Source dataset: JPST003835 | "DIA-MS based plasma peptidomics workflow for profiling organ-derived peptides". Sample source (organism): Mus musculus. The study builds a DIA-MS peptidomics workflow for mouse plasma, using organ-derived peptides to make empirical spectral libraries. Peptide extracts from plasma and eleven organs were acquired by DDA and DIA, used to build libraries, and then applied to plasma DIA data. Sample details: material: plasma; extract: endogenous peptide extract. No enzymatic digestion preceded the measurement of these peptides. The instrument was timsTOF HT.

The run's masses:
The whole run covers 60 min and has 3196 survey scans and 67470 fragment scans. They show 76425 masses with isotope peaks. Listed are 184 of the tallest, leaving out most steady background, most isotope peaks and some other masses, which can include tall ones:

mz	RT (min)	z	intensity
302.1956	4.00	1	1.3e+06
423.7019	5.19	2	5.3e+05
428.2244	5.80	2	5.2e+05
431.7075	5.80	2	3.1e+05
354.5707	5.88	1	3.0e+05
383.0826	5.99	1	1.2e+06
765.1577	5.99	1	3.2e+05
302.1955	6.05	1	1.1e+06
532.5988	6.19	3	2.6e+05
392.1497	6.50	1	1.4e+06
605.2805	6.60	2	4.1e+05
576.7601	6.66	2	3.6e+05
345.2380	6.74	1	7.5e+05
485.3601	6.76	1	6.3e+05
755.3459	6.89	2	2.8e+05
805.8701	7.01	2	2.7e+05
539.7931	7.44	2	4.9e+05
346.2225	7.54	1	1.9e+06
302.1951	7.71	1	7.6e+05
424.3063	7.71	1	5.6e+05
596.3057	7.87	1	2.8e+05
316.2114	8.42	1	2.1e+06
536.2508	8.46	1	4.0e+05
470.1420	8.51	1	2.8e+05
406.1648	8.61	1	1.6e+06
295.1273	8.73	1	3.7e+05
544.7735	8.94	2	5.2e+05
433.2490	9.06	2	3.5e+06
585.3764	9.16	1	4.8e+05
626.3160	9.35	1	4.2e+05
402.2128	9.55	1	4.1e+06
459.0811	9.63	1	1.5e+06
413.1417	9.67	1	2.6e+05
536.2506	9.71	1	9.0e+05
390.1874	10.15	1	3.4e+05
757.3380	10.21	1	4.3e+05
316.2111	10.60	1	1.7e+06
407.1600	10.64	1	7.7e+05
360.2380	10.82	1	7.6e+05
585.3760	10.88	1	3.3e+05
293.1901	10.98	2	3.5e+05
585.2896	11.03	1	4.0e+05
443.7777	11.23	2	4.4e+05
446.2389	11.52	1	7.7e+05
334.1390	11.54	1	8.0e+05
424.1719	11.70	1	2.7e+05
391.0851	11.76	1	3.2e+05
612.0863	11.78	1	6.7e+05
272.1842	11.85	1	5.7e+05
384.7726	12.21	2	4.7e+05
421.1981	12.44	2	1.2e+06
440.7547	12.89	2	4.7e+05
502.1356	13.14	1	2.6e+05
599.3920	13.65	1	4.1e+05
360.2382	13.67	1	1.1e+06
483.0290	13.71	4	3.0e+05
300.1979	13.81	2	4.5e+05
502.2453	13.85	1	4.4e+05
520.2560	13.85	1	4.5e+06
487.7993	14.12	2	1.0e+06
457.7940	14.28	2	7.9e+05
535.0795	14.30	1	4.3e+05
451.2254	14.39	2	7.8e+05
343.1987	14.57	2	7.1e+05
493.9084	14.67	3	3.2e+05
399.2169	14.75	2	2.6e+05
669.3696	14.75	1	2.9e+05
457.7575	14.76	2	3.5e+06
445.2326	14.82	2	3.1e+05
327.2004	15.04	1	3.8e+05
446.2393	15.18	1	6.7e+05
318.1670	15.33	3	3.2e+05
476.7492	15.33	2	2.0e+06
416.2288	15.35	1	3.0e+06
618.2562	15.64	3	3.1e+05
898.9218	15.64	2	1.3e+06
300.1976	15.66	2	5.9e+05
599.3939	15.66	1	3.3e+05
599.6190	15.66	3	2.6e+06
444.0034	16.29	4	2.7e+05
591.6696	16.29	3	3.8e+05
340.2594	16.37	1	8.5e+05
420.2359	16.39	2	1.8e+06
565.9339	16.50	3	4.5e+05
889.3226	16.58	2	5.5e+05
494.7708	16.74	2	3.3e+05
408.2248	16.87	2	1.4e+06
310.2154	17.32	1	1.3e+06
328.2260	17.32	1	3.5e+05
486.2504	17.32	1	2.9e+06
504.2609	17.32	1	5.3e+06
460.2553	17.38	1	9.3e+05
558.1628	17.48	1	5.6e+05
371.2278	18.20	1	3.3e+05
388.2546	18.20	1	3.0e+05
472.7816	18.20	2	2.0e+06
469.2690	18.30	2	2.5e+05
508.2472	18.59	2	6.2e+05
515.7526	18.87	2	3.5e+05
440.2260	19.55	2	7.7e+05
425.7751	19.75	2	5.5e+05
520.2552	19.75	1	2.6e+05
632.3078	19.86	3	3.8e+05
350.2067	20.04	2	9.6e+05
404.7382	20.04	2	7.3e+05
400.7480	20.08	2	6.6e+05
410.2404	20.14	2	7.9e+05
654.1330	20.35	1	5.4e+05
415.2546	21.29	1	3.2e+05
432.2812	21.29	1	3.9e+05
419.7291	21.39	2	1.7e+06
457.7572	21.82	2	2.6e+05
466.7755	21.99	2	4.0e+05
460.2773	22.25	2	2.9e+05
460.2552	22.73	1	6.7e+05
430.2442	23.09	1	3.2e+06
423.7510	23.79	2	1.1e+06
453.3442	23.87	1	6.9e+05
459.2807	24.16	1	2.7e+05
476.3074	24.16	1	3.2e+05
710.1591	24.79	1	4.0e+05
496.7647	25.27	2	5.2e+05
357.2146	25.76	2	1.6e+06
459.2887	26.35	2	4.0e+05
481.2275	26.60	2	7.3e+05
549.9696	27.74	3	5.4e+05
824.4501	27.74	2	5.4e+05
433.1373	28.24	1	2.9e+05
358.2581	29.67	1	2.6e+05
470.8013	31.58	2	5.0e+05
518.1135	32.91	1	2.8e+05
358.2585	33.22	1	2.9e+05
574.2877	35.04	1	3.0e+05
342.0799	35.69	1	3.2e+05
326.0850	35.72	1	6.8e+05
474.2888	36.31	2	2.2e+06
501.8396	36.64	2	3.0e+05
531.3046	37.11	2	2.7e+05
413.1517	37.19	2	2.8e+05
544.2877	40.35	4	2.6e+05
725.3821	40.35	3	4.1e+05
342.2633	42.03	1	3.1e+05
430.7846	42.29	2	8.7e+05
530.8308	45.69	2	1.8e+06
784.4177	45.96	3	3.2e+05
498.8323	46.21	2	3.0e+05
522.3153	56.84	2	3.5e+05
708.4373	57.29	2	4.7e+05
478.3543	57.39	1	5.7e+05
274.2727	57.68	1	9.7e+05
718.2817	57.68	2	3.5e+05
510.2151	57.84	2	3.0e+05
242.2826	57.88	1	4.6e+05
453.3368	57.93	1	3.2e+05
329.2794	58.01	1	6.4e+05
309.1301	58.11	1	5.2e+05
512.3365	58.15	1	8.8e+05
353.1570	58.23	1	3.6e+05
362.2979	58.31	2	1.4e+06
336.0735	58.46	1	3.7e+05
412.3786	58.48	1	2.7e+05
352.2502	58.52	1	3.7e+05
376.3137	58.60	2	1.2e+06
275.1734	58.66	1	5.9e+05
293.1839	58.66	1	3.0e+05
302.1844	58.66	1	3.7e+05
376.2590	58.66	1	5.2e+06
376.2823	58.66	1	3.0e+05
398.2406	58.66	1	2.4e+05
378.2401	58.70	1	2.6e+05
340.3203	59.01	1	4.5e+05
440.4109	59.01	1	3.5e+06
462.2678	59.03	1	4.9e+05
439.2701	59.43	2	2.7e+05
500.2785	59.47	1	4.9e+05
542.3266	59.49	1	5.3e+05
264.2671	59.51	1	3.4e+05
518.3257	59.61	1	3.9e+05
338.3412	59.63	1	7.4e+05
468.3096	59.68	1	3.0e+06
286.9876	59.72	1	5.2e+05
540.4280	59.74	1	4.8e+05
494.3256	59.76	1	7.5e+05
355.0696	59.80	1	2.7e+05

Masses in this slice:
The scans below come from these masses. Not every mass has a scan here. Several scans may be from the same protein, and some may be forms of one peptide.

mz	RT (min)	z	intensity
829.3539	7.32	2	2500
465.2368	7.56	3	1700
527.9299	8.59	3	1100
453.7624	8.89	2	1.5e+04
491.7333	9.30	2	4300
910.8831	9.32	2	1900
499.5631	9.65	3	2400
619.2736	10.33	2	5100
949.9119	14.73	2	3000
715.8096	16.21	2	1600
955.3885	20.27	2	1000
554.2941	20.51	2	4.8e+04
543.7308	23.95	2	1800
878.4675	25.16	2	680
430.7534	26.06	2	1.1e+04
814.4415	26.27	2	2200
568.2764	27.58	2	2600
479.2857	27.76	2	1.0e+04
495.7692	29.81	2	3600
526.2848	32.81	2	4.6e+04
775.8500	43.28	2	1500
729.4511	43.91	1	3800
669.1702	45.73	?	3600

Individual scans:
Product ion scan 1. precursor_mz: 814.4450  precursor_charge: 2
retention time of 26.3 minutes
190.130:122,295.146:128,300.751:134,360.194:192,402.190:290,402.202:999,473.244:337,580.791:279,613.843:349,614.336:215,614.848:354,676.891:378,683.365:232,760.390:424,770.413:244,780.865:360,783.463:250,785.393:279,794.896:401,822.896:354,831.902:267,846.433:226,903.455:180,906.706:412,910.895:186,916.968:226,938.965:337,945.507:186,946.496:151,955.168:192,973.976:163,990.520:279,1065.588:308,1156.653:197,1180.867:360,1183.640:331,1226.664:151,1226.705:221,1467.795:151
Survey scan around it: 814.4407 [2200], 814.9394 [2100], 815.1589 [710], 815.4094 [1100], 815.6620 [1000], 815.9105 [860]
Assignment: AKTTPPSVYPLAPGSAA 90%
Labelled peaks:
y5	402.202
y6	473.244
y9	846.433
b7	683.365
b9	945.507
b12	1226.664
b12++	613.843
b15	1467.795
y16-NH3++	770.413
internal VYP	360.194

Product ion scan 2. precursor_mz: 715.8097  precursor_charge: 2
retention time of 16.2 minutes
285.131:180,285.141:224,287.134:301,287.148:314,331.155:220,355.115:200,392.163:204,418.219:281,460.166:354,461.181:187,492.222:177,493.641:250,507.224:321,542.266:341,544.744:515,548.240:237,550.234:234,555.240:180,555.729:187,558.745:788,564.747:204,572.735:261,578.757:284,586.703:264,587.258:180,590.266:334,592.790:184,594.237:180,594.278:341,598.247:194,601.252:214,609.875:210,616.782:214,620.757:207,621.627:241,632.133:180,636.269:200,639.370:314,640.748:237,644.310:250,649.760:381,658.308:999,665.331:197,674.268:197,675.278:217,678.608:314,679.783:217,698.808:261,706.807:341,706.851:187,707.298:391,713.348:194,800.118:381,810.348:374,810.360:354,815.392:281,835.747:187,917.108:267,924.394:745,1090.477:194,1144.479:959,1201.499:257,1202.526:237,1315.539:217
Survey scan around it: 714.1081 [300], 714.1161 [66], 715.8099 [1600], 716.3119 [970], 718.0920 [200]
Assignment: GRGFGDGYNGYGGGP 99%
Labelled peaks:
y4	287.134
y6	507.224
b4	418.219
b6	590.266
b8	810.348
b9	924.394
b11	1144.479
b11++	572.735
b12	1201.499
b12++	601.252
b14	1315.539
b13-H2O++	620.757
b14-NH3++	649.760
precursor-H2O++	706.807
precursor-NH3++	707.298

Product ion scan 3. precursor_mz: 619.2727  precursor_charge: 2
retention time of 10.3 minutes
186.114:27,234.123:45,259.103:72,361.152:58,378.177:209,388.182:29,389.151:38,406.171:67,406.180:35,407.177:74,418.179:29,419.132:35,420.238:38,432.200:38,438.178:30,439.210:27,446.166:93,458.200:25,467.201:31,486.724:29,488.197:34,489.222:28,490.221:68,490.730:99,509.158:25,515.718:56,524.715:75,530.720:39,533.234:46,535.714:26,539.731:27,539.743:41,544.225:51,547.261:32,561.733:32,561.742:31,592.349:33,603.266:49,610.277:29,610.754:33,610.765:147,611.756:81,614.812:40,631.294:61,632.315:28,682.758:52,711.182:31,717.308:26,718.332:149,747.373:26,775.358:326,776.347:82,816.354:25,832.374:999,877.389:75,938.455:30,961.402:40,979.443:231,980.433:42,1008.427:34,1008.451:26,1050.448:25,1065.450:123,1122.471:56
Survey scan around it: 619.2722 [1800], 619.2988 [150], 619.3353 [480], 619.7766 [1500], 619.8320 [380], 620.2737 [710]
Assignment: SGNFGGSRNMGGP 99%
Labelled peaks:
y4	361.152
y6	631.294
y7	718.332
y8	775.358
y8++	388.182
y9	832.374
y10	979.443
y10++	490.221
b3	259.103
b4	406.171
b9	877.389
b10	1008.427
b11	1065.450
b11++	533.234
b12	1122.471
b12++	561.742
b4-NH3	389.151
b5-NH3	446.166
b11-NH3++	524.715
a4	378.177
a10	980.433
precursor-H2O++	610.277
precursor-NH3++	610.765
internal SRNM	489.222

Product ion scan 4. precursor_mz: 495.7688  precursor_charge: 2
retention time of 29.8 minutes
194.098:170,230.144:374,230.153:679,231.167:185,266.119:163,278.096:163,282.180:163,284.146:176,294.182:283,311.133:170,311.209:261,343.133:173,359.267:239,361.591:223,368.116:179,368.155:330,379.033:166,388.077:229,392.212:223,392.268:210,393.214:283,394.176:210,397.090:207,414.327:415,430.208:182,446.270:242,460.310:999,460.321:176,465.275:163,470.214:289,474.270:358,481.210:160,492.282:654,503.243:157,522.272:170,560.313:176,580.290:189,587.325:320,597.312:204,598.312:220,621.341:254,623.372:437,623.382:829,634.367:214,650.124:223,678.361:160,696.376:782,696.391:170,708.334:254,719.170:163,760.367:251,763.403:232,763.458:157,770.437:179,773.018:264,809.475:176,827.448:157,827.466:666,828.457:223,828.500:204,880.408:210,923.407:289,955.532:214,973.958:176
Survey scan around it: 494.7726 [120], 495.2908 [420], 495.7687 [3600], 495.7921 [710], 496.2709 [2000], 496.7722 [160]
Assignment: YGFYTKVL 99%
Labelled peaks:
y2	231.167
y3	359.267
y4	460.310
y5	623.372
y6	770.437
y7	827.466
b3	368.155
b6	760.367

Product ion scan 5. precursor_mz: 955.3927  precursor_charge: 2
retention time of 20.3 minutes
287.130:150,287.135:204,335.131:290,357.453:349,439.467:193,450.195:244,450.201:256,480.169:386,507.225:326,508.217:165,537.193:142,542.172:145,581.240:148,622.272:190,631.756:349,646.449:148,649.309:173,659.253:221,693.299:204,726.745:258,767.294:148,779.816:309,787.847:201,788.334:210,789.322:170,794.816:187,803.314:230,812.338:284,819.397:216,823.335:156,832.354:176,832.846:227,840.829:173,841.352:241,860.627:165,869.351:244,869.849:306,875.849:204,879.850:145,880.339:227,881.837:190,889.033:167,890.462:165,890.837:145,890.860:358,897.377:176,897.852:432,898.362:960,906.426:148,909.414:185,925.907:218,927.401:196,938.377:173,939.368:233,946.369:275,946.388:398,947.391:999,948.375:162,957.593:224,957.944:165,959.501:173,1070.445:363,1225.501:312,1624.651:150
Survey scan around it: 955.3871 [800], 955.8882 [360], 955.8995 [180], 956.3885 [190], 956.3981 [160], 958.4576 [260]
Compared with scan 2, this peptide measures about 479.17 Da heavier. The peaks in common include that scan's y4 and y6. Shifted by that mass, divided by the ion's charge: scan 2's b4 to 897.377 (b9 here), b12++ to 840.829 (b17++ here).
Assignment: DGYGSGRGFGDGYNGYGGGP 99%
Labelled peaks:
y4	287.135
y5	450.195
y6	507.225
y9	841.352
y17++	787.847
b5	480.169
b6	537.193
b7	693.299
b9	897.377
b16++	812.338
b17++	840.829
b18++	869.351
b19++	897.852
y8-NH3	767.294
y10-H2O	938.377
b16-H2O++	803.314
precursor-H2O++	946.388
b18++ M+1	869.849

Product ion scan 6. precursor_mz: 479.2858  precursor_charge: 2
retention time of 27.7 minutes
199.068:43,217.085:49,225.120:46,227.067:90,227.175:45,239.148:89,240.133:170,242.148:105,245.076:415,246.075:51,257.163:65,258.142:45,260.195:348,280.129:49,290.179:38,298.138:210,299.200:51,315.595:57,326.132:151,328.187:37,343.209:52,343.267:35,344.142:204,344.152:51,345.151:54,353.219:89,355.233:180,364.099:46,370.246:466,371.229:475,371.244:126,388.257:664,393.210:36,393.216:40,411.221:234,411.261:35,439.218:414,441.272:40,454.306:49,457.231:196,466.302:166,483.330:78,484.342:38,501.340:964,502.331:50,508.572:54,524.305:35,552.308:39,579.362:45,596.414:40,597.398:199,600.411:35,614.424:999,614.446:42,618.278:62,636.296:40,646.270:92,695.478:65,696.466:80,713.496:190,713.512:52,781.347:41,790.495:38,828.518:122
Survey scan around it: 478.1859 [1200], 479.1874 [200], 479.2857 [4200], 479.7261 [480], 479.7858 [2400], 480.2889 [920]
Assignment: EDVLIQKL 98%
Labelled peaks:
y2	260.195
y3	388.257
y4	501.340
y5	614.424
y6	713.496
y7	828.518
b2	245.076
b3	344.142
b4	457.231
y3-H2O	370.246
y3-NH3	371.229
y4-H2O	483.330
y5-NH3	597.398
y5-NH3++	299.200
y6-NH3	696.466
b2-H2O	227.067
b3-H2O	326.132
b4-H2O	439.218
b5-H2O	552.308
a2	217.085
internal LI	227.175
internal IQ	242.148
internal QK	257.163
internal DVL	328.187
internal LIQ	355.233
internal DVLI	441.272
internal VLIQ	454.306

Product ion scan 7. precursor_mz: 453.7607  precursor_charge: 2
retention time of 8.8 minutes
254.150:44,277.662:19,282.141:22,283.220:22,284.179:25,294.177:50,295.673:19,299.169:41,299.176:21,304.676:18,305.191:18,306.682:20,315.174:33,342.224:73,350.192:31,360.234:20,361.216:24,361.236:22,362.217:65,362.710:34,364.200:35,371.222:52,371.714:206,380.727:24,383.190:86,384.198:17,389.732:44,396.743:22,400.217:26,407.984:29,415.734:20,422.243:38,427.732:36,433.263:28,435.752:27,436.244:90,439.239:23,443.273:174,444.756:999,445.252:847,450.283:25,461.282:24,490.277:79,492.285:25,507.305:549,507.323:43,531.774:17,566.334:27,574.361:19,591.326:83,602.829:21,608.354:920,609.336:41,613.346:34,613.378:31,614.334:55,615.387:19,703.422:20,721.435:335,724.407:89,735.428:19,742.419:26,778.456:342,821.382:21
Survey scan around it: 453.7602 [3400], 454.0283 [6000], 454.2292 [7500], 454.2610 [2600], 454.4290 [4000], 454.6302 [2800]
Assignment: QGLTGRKF 99%
Labelled peaks:
y2	294.177
y3	450.283
y4	507.305
y5	608.354
y5++	304.676
y6	721.435
y6++	361.216
y7	778.456
y7++	389.732
b3	299.169
b4	400.217
b6	613.346
b7++	371.222
y3-NH3	433.263
y4-NH3	490.277
y5-NH3	591.326
y5-H2O++	295.673
y6-H2O	703.422
y7-H2O++	380.727
b3-NH3	282.141
b4-NH3	383.190
b5-H2O	439.239
b7-NH3	724.407
b7-H2O++	362.217
b7-NH3++	362.710
precursor-H2O++	444.756
precursor-NH3++	445.252
internal GRK	342.224
internal TGRK	443.273

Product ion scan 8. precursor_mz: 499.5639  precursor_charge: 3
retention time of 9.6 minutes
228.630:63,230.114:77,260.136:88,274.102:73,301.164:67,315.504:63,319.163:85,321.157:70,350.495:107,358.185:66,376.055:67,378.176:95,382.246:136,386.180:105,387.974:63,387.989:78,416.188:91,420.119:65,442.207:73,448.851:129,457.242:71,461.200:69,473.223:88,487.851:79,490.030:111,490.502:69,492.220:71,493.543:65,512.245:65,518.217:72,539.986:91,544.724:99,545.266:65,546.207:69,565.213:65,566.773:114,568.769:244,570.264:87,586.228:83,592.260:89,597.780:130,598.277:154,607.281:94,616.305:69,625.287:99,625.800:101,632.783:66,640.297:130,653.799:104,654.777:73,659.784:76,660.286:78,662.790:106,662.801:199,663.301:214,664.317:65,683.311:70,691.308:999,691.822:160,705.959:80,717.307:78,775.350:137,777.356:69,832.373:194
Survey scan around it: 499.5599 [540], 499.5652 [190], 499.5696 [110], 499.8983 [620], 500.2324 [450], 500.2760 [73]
Compared with scan 3, the neutral mass is about 259.14 Da heavier. Recurring here: that scan's y8 and y9. Shifted by that mass, divided by the ion's charge: that scan's b11++ to 662.801 (b13++ here), b12++ to 691.308 (b14++ here).
Assignment: MKSGNFGGSRNMGGP 99%
Labelled peaks:
y3	230.114
y8	775.350
y9	832.373
y14++	683.311
b11++	568.769
b13++	662.801
b14++	691.308
b4-H2O	386.180
b12-H2O++	625.287
b13-H2O++	653.799
internal GSR	301.164
internal SRN	358.185
b13++ M+1	663.301

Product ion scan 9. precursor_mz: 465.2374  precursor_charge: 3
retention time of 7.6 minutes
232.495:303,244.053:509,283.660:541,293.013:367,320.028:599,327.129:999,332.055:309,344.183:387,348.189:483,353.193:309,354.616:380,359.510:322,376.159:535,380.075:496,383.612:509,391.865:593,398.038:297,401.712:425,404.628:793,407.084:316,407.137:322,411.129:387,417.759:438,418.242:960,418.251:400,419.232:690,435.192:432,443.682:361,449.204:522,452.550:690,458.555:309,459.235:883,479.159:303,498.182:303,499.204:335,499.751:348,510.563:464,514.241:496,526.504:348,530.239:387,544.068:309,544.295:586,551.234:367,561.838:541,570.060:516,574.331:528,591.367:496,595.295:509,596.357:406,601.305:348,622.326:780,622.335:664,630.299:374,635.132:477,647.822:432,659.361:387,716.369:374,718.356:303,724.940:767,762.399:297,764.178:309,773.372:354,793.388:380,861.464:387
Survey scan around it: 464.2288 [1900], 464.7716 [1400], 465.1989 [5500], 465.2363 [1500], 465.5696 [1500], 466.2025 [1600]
Assignment: VSRSGGGGGGGFGRVS 90%
Labelled peaks:
y4	418.242
y6	622.335
y9	793.388
y15++	647.822
b7	601.305
b14++	595.295
y8-H2O	718.356
precursor-H2O+++	459.235

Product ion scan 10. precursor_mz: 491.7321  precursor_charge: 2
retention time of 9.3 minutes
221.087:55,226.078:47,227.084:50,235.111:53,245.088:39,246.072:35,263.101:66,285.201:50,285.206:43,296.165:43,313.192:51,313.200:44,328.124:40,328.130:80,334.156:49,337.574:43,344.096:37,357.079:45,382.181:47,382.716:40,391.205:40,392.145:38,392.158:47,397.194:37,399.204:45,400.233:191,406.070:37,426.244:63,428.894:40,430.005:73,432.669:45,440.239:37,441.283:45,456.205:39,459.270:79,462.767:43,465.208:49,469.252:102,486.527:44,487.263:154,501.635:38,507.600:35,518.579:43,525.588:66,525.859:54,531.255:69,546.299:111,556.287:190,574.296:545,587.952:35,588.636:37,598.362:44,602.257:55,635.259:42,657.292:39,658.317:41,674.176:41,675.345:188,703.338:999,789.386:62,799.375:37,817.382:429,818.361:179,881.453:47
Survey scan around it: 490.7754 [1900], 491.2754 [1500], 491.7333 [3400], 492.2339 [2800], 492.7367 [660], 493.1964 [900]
Assignment: RGVSSSENF 99%
Labelled peaks:
b3	313.200
b4	400.233
b5	487.263
b6	574.296
b7	703.338
b8	817.382
y2-NH3	263.101
y3-NH3	392.145
b5-H2O	469.252
b6-H2O	556.287
b8-H2O	799.375
a3	285.206
a5	459.270
a6	546.299
a7	675.345
a8	789.386

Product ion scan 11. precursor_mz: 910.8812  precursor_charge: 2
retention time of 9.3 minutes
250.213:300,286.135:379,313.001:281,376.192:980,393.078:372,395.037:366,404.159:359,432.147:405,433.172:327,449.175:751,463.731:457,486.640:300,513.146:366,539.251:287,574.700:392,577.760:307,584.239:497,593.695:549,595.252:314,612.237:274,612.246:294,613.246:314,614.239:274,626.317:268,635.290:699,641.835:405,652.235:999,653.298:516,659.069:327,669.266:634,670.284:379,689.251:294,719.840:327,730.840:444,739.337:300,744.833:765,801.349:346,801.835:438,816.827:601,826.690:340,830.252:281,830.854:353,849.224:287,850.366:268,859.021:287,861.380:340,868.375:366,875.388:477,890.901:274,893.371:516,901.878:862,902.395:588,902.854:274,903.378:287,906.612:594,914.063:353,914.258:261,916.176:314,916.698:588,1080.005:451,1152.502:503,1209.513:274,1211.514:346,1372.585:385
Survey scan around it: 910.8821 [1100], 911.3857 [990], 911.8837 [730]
Assignment: YGGGNYGPGGSGGSGGYGGRS 90%
Labelled peaks:
y4	376.192
y5	539.251
y7	653.298
y14	1152.502
y15	1209.513
y16	1372.585
b5	449.175
b6	612.237
b7	669.266
y7-H2O	635.290
b5-NH3	432.147
b7-NH3	652.235
a6	584.239
precursor-H2O++	901.878

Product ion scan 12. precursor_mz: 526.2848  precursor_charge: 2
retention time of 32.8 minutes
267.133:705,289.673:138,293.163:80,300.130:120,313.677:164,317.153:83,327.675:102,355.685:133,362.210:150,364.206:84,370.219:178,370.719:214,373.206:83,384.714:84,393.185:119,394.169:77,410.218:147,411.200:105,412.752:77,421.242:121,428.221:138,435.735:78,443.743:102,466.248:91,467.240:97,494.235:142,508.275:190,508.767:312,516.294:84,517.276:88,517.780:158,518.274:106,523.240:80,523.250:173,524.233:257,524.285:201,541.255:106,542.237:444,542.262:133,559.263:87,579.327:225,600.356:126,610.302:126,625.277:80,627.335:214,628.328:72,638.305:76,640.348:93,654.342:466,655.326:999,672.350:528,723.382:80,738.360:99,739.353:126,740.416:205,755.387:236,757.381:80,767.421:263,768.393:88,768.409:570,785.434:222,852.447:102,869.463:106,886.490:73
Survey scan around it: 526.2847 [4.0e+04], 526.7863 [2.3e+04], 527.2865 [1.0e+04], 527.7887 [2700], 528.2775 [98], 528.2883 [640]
Assignment: QGNKMLLTF 99%
Labelled peaks:
y2	267.133
b3	300.130
b4	428.221
b5	559.263
b6	672.350
b7	785.434
b8	886.490
b8++	443.743
y3-H2O	362.210
b4-H2O	410.218
b4-NH3	411.200
b5-H2O	541.255
b5-NH3	542.237
b6-H2O	654.342
b6-NH3	655.326
b6-H2O++	327.675
b7-H2O	767.421
b7-NH3	768.409
b8-NH3	869.463
precursor-H2O++	517.276

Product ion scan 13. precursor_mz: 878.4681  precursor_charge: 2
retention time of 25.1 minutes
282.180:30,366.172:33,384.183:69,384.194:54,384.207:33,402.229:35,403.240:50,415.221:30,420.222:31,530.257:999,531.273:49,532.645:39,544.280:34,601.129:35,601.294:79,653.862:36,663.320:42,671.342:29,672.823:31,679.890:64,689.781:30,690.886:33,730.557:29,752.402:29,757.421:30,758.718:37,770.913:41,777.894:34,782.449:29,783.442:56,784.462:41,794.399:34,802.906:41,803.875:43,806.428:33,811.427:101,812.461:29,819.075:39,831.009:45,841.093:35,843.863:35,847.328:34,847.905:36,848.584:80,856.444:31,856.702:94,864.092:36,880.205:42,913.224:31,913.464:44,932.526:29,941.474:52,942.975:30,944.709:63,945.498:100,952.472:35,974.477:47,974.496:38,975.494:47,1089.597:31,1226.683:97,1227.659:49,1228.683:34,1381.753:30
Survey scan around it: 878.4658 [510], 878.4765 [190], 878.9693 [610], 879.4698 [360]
Relative to scan 1, this peptide measures about 128.05 Da heavier. The peaks in common include scan 1's b9 and b12. Moved by the same mass: that scan's y5 to 530.257 (y6 here), y6 to 601.294 (y7 here), y9 to 974.496 (y10 here).
Assignment: AKTTPPSVYPLAPGSAAQ 90%
Labelled peaks:
y6	530.257
y7	601.294
y9	811.427
y10	974.496
b4	402.229
b8	782.449
b9	945.498
b12	1226.683
b14++	690.886
y9-NH3	794.399
b13-NH3++	653.862
internal PLA	282.180
internal PPSVY	544.280

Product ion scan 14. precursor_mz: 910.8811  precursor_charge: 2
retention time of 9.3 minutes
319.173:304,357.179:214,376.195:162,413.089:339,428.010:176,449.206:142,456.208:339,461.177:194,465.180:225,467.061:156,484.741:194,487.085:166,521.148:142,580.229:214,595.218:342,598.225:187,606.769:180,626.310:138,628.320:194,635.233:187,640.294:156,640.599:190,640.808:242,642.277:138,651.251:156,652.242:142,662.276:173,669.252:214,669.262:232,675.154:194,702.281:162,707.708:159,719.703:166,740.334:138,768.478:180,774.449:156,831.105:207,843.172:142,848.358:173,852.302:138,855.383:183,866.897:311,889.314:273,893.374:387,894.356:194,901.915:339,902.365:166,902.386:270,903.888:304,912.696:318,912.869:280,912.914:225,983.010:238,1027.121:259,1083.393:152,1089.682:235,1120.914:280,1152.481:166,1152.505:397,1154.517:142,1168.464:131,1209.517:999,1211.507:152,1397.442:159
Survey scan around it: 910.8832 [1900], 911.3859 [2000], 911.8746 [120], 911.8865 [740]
The same precursor as scan 11 and at about the same time. The peaks in common include that scan's b7, y4, y14 and y15.
Assignment: YGGGNYGPGGSGGSGGYGGRS 90%
Labelled peaks:
y3	319.173
y4	376.195
y8	740.334
y14	1152.505
y15	1209.517
b7	669.262
b14	1168.464
b6-NH3	595.218
b7-H2O	651.251
b7-NH3	652.242
precursor-NH3++	902.365

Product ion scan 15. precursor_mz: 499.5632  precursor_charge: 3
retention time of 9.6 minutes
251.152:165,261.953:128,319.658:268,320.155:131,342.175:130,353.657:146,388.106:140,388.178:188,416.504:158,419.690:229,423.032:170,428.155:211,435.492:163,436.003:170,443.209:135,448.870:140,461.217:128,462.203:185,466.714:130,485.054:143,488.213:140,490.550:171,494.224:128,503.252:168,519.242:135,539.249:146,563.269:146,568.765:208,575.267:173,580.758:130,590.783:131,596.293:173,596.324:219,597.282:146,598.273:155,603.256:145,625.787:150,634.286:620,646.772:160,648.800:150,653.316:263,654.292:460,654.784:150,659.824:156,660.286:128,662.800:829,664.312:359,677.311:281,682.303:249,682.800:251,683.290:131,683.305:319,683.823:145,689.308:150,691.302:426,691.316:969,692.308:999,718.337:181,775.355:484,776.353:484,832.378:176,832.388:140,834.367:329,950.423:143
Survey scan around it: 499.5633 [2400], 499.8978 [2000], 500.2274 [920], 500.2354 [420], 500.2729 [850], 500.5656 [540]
Same precursor as scan 8 and at about the same time. The peaks in common include scan 8's b11++, b13++, b14++, y8 and y9.
Assignment: MKSGNFGGSRNMGGP 99%
Labelled peaks:
y7	718.337
y8	775.355
y8++	388.178
y9	832.378
b11++	568.765
b12++	634.286
b13++	662.800
b14++	691.302
b13-NH3++	654.292
b14-H2O++	682.303
b14-NH3++	682.800
b14-NH3++ M+1	683.305
y8 M+1	776.353

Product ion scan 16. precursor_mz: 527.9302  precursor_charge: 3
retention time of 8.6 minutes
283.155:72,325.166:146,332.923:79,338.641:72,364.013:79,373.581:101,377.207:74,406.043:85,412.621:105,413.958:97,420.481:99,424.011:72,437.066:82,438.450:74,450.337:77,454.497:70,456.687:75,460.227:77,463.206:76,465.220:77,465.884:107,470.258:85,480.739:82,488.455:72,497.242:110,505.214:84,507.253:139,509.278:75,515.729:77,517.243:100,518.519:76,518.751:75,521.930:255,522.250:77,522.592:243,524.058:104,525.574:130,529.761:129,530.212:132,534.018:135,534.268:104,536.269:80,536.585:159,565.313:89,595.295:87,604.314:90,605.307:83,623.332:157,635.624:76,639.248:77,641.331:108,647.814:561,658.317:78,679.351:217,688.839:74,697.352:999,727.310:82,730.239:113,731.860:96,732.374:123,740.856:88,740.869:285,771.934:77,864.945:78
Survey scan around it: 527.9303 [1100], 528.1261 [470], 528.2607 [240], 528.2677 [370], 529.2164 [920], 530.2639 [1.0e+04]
Assignment: TSVSRSGGGGGGGFGRVS 90%
Labelled peaks:
y5	565.313
y5++	283.155
y7	679.351
y15++	647.814
y16++	697.352
y17++	740.869
b8	732.374
y6-H2O	604.314
y6-NH3	605.307
y13-H2O++	517.243
y14-H2O++	595.295
y16-NH3++	688.839
y17-H2O++	731.860
b7-NH3	658.317
precursor-H2O+++	521.930
precursor-NH3+++	522.250

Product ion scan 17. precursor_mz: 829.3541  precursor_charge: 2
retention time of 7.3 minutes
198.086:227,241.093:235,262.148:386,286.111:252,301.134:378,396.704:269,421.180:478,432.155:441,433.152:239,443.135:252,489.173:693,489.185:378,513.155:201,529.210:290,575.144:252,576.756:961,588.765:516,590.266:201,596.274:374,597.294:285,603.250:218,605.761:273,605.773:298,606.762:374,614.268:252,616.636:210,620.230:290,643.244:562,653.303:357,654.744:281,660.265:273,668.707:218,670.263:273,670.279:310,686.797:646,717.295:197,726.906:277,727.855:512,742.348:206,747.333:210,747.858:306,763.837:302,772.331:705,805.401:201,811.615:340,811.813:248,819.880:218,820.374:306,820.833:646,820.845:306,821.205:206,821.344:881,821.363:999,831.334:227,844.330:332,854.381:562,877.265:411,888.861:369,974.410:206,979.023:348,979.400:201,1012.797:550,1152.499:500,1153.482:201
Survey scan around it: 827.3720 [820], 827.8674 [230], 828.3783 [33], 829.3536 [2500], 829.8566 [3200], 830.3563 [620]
Assignment: GGGNYGPGGSGGSGGYGGRS 99%
Labelled peaks:
y2	262.148
y6	596.274
y7	653.303
y10	854.381
y14	1152.499
y14++	576.756
y16++	686.797
y18++	772.331
b4	286.111
b7	603.250
b8	660.265
b9	717.295
b5-NH3	432.155
b6-NH3	489.173
b8-NH3	643.244
b11-NH3	844.330
precursor-NH3++	820.833

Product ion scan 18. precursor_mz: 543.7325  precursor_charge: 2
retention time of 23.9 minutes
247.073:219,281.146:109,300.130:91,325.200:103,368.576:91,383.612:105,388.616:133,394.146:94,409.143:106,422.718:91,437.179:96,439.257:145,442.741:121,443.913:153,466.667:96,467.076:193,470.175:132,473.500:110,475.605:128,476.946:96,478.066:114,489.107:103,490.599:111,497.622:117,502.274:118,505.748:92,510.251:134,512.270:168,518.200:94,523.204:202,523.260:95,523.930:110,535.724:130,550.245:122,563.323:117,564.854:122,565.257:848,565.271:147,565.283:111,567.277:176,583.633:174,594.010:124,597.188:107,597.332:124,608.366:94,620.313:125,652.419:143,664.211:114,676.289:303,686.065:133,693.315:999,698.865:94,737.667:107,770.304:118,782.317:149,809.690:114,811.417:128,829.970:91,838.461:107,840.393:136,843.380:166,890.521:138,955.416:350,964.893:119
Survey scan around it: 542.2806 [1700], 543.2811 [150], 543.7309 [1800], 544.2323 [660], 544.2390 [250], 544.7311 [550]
Assignment: MDFQMQRM 98%
Labelled peaks:
y4	565.257
y5	693.315
y6	840.393
y7	955.416
b2	247.073
b3	394.146
y5-NH3	676.289

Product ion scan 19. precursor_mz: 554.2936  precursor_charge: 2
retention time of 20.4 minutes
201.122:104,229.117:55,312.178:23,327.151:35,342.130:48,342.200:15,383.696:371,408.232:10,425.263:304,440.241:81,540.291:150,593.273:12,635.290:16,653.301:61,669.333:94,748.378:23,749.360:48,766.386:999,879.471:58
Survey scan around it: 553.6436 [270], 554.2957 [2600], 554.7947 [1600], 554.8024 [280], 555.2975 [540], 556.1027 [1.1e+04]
Assignment: DIIPEDHRL 99%
Labelled peaks:
y3	425.263
y4	540.291
y5	669.333
y6	766.386
y6++	383.696
y7	879.471
y7++	440.241
b2	229.117
b3	342.200
y3-NH3	408.232
y6-H2O	748.378
y6-NH3	749.360
a2	201.122
internal PED	342.130
internal PEDHR	635.290

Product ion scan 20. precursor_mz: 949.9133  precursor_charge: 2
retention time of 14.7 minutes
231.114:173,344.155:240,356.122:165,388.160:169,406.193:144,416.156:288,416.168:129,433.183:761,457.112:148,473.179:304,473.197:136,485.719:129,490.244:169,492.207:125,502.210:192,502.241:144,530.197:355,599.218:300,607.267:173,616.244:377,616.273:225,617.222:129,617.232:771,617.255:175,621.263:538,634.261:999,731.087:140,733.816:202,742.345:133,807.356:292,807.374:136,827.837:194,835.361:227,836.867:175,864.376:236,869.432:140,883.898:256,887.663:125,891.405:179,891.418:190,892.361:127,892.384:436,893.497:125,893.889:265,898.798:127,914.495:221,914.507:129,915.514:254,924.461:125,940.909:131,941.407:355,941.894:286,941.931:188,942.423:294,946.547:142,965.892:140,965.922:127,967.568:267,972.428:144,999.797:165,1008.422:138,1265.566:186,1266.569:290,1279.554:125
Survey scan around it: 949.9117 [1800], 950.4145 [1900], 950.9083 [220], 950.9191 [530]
Assignment: GGGNFGGSPGYGGGRGGYGGGGP 90%
Labelled peaks:
y5	344.155
y8	621.263
y11	891.405
y15	1265.566
y18++	733.816
y19++	807.356
y20++	864.376
b5	433.183
b8	634.261
b12	1008.422
b20++	835.361
b22++	892.384
y21-H2O++	883.898
b5-NH3	416.156
b6-NH3	473.179
b7-NH3	530.197
b8-H2O	616.244
b8-NH3	617.232
precursor-H2O++	940.909
precursor-NH3++	941.407

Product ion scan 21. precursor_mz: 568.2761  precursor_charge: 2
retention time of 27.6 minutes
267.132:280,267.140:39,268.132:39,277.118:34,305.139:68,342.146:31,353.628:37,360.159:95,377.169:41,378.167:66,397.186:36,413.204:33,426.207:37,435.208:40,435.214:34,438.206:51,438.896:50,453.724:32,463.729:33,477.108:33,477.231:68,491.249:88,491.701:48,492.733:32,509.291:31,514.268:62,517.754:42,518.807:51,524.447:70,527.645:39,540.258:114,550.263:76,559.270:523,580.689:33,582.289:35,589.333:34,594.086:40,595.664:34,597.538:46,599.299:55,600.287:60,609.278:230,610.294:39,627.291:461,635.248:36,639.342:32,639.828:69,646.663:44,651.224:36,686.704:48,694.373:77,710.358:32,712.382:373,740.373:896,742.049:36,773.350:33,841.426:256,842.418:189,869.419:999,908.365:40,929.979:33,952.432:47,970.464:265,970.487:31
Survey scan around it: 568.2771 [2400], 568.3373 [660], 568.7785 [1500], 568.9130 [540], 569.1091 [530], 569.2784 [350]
Assignment: RGYYSLETF 98%
Labelled peaks:
y2	267.132
b4	540.258
b5	627.291
b6	740.373
b7	869.419
b7++	435.208
b8	970.464
y3-H2O	378.167
y4-H2O	491.249
b5-H2O	609.278
b5-H2O++	305.139
b7-H2O++	426.207
b8-NH3++	477.231
a6	712.382
a7	841.426
precursor-H2O++	559.270

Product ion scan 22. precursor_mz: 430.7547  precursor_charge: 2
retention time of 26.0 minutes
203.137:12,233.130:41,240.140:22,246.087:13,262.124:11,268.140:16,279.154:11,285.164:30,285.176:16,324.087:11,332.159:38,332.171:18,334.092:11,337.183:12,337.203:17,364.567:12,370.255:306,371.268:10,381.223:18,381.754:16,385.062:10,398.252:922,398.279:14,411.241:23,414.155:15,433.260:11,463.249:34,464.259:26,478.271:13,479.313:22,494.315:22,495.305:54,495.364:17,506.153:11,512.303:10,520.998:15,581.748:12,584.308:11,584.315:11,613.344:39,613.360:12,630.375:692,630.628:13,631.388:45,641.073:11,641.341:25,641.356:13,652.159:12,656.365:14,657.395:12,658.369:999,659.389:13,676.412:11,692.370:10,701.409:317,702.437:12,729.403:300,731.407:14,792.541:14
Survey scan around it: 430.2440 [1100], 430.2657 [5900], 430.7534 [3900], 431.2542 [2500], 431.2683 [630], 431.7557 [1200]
Assignment: RGAIPYAL 98%
Labelled peaks:
y2	203.137
y4	463.249
b3	285.164
b4	398.252
b5	495.305
b6	658.369
b7	729.403
b3-NH3	268.140
b4-NH3	381.223
b5-NH3	478.271
b6-NH3	641.341
a4	370.255
a6	630.375
a7	701.409
internal PYA	332.159

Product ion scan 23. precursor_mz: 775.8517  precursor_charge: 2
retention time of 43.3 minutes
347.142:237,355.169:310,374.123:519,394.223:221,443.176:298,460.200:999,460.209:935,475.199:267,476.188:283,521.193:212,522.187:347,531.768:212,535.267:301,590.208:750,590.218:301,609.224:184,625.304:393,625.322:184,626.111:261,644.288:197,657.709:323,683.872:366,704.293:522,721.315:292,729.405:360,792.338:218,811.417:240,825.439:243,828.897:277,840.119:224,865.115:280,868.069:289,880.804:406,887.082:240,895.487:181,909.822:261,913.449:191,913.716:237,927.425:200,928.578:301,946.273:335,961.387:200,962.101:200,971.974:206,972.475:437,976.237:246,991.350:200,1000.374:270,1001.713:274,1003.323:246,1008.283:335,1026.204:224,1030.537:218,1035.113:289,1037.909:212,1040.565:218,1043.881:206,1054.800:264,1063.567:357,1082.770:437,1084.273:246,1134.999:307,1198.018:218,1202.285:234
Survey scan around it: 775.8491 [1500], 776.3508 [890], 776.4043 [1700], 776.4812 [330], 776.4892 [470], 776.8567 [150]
Assignment: [+42.0106]-SDEFSLADALPEQS 90%
Labelled peaks:
y4	460.200
b3	374.123
b4	521.193
b6	721.315
b7	792.338
y4-NH3	443.176
b5-H2O	590.208

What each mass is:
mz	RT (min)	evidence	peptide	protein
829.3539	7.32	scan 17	GGGNYGPGGSGGSGGYGGRS	Hnrnpa2b1
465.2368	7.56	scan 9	VSRSGGGGGGGFGRVS	KRT5 of Homo sapiens (or a close relative), a contaminant
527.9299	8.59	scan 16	TSVSRSGGGGGGGFGRVS	KRT5 of Homo sapiens (or a close relative), a contaminant
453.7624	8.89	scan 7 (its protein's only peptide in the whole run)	QGLTGRKF	U2af2 (rests on one peptide)
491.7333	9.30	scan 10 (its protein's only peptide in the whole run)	RGVSSSENF	Slc6a12 (rests on one peptide)
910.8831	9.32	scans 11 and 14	YGGGNYGPGGSGGSGGYGGRS	Hnrnpa2b1
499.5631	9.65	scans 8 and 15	MKSGNFGGSRNMGGP	Hnrnpa2b1
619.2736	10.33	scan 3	SGNFGGSRNMGGP	Hnrnpa2b1
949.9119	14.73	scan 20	GGGNFGGSPGYGGGRGGYGGGGP	Hnrnpa2b1
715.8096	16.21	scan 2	GRGFGDGYNGYGGGP	Hnrnpa2b1
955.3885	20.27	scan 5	DGYGSGRGFGDGYNGYGGGP	Hnrnpa2b1
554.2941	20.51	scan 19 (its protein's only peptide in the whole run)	DIIPEDHRL	Txnip (rests on one peptide)
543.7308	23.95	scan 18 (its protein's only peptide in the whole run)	MDFQMQRM	Ppp6r1 (rests on one peptide)
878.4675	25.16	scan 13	AKTTPPSVYPLAPGSAAQ	Ighg1
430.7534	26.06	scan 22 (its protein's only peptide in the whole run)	RGAIPYAL	Slc9a8 (rests on one peptide)
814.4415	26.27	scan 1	AKTTPPSVYPLAPGSAA	Ighg1
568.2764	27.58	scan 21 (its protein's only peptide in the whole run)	RGYYSLETF	Ppp6c (rests on one peptide)
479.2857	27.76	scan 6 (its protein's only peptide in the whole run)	EDVLIQKL	Cercam (rests on one peptide)
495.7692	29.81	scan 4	YGFYTKVL	C1ra (or a close relative)
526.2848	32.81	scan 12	QGNKMLLTF	C1ra (or a close relative)
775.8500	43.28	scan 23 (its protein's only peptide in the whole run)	[+42.0106]-SDEFSLADALPEQS	Mapk1ip1l (rests on one peptide)
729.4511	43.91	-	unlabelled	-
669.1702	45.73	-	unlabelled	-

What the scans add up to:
- Scans 1 and 13: 2 peptides of Ig gamma-1 chain C region, membrane-bound form (Ighg1, P01869). These scans cover residues 1-18 of its 393 residues.
- Scans 2, 3, 5, 8, 11, 14, 15, 17 and 20: 7 peptides of Heterogeneous nuclear ribonucleoproteins A2/B1 (Hnrnpa2b1, O88569). These scans cover residues 232-274 and 316-351 of its 353 residues.
- Scans 4 and 12: 2 peptides of Complement C1r-A subcomponent (C1ra, Q8CG16). These scans cover residues 107-115 and 686-693 of its 707 residues. Each could also come from a close relative.
- Scans 9 and 16: 2 peptides of Keratin, type II cytoskeletal 5 (KRT5, P13647, Homo sapiens), a common contaminant. These scans cover residues 33-50 of its 590 residues.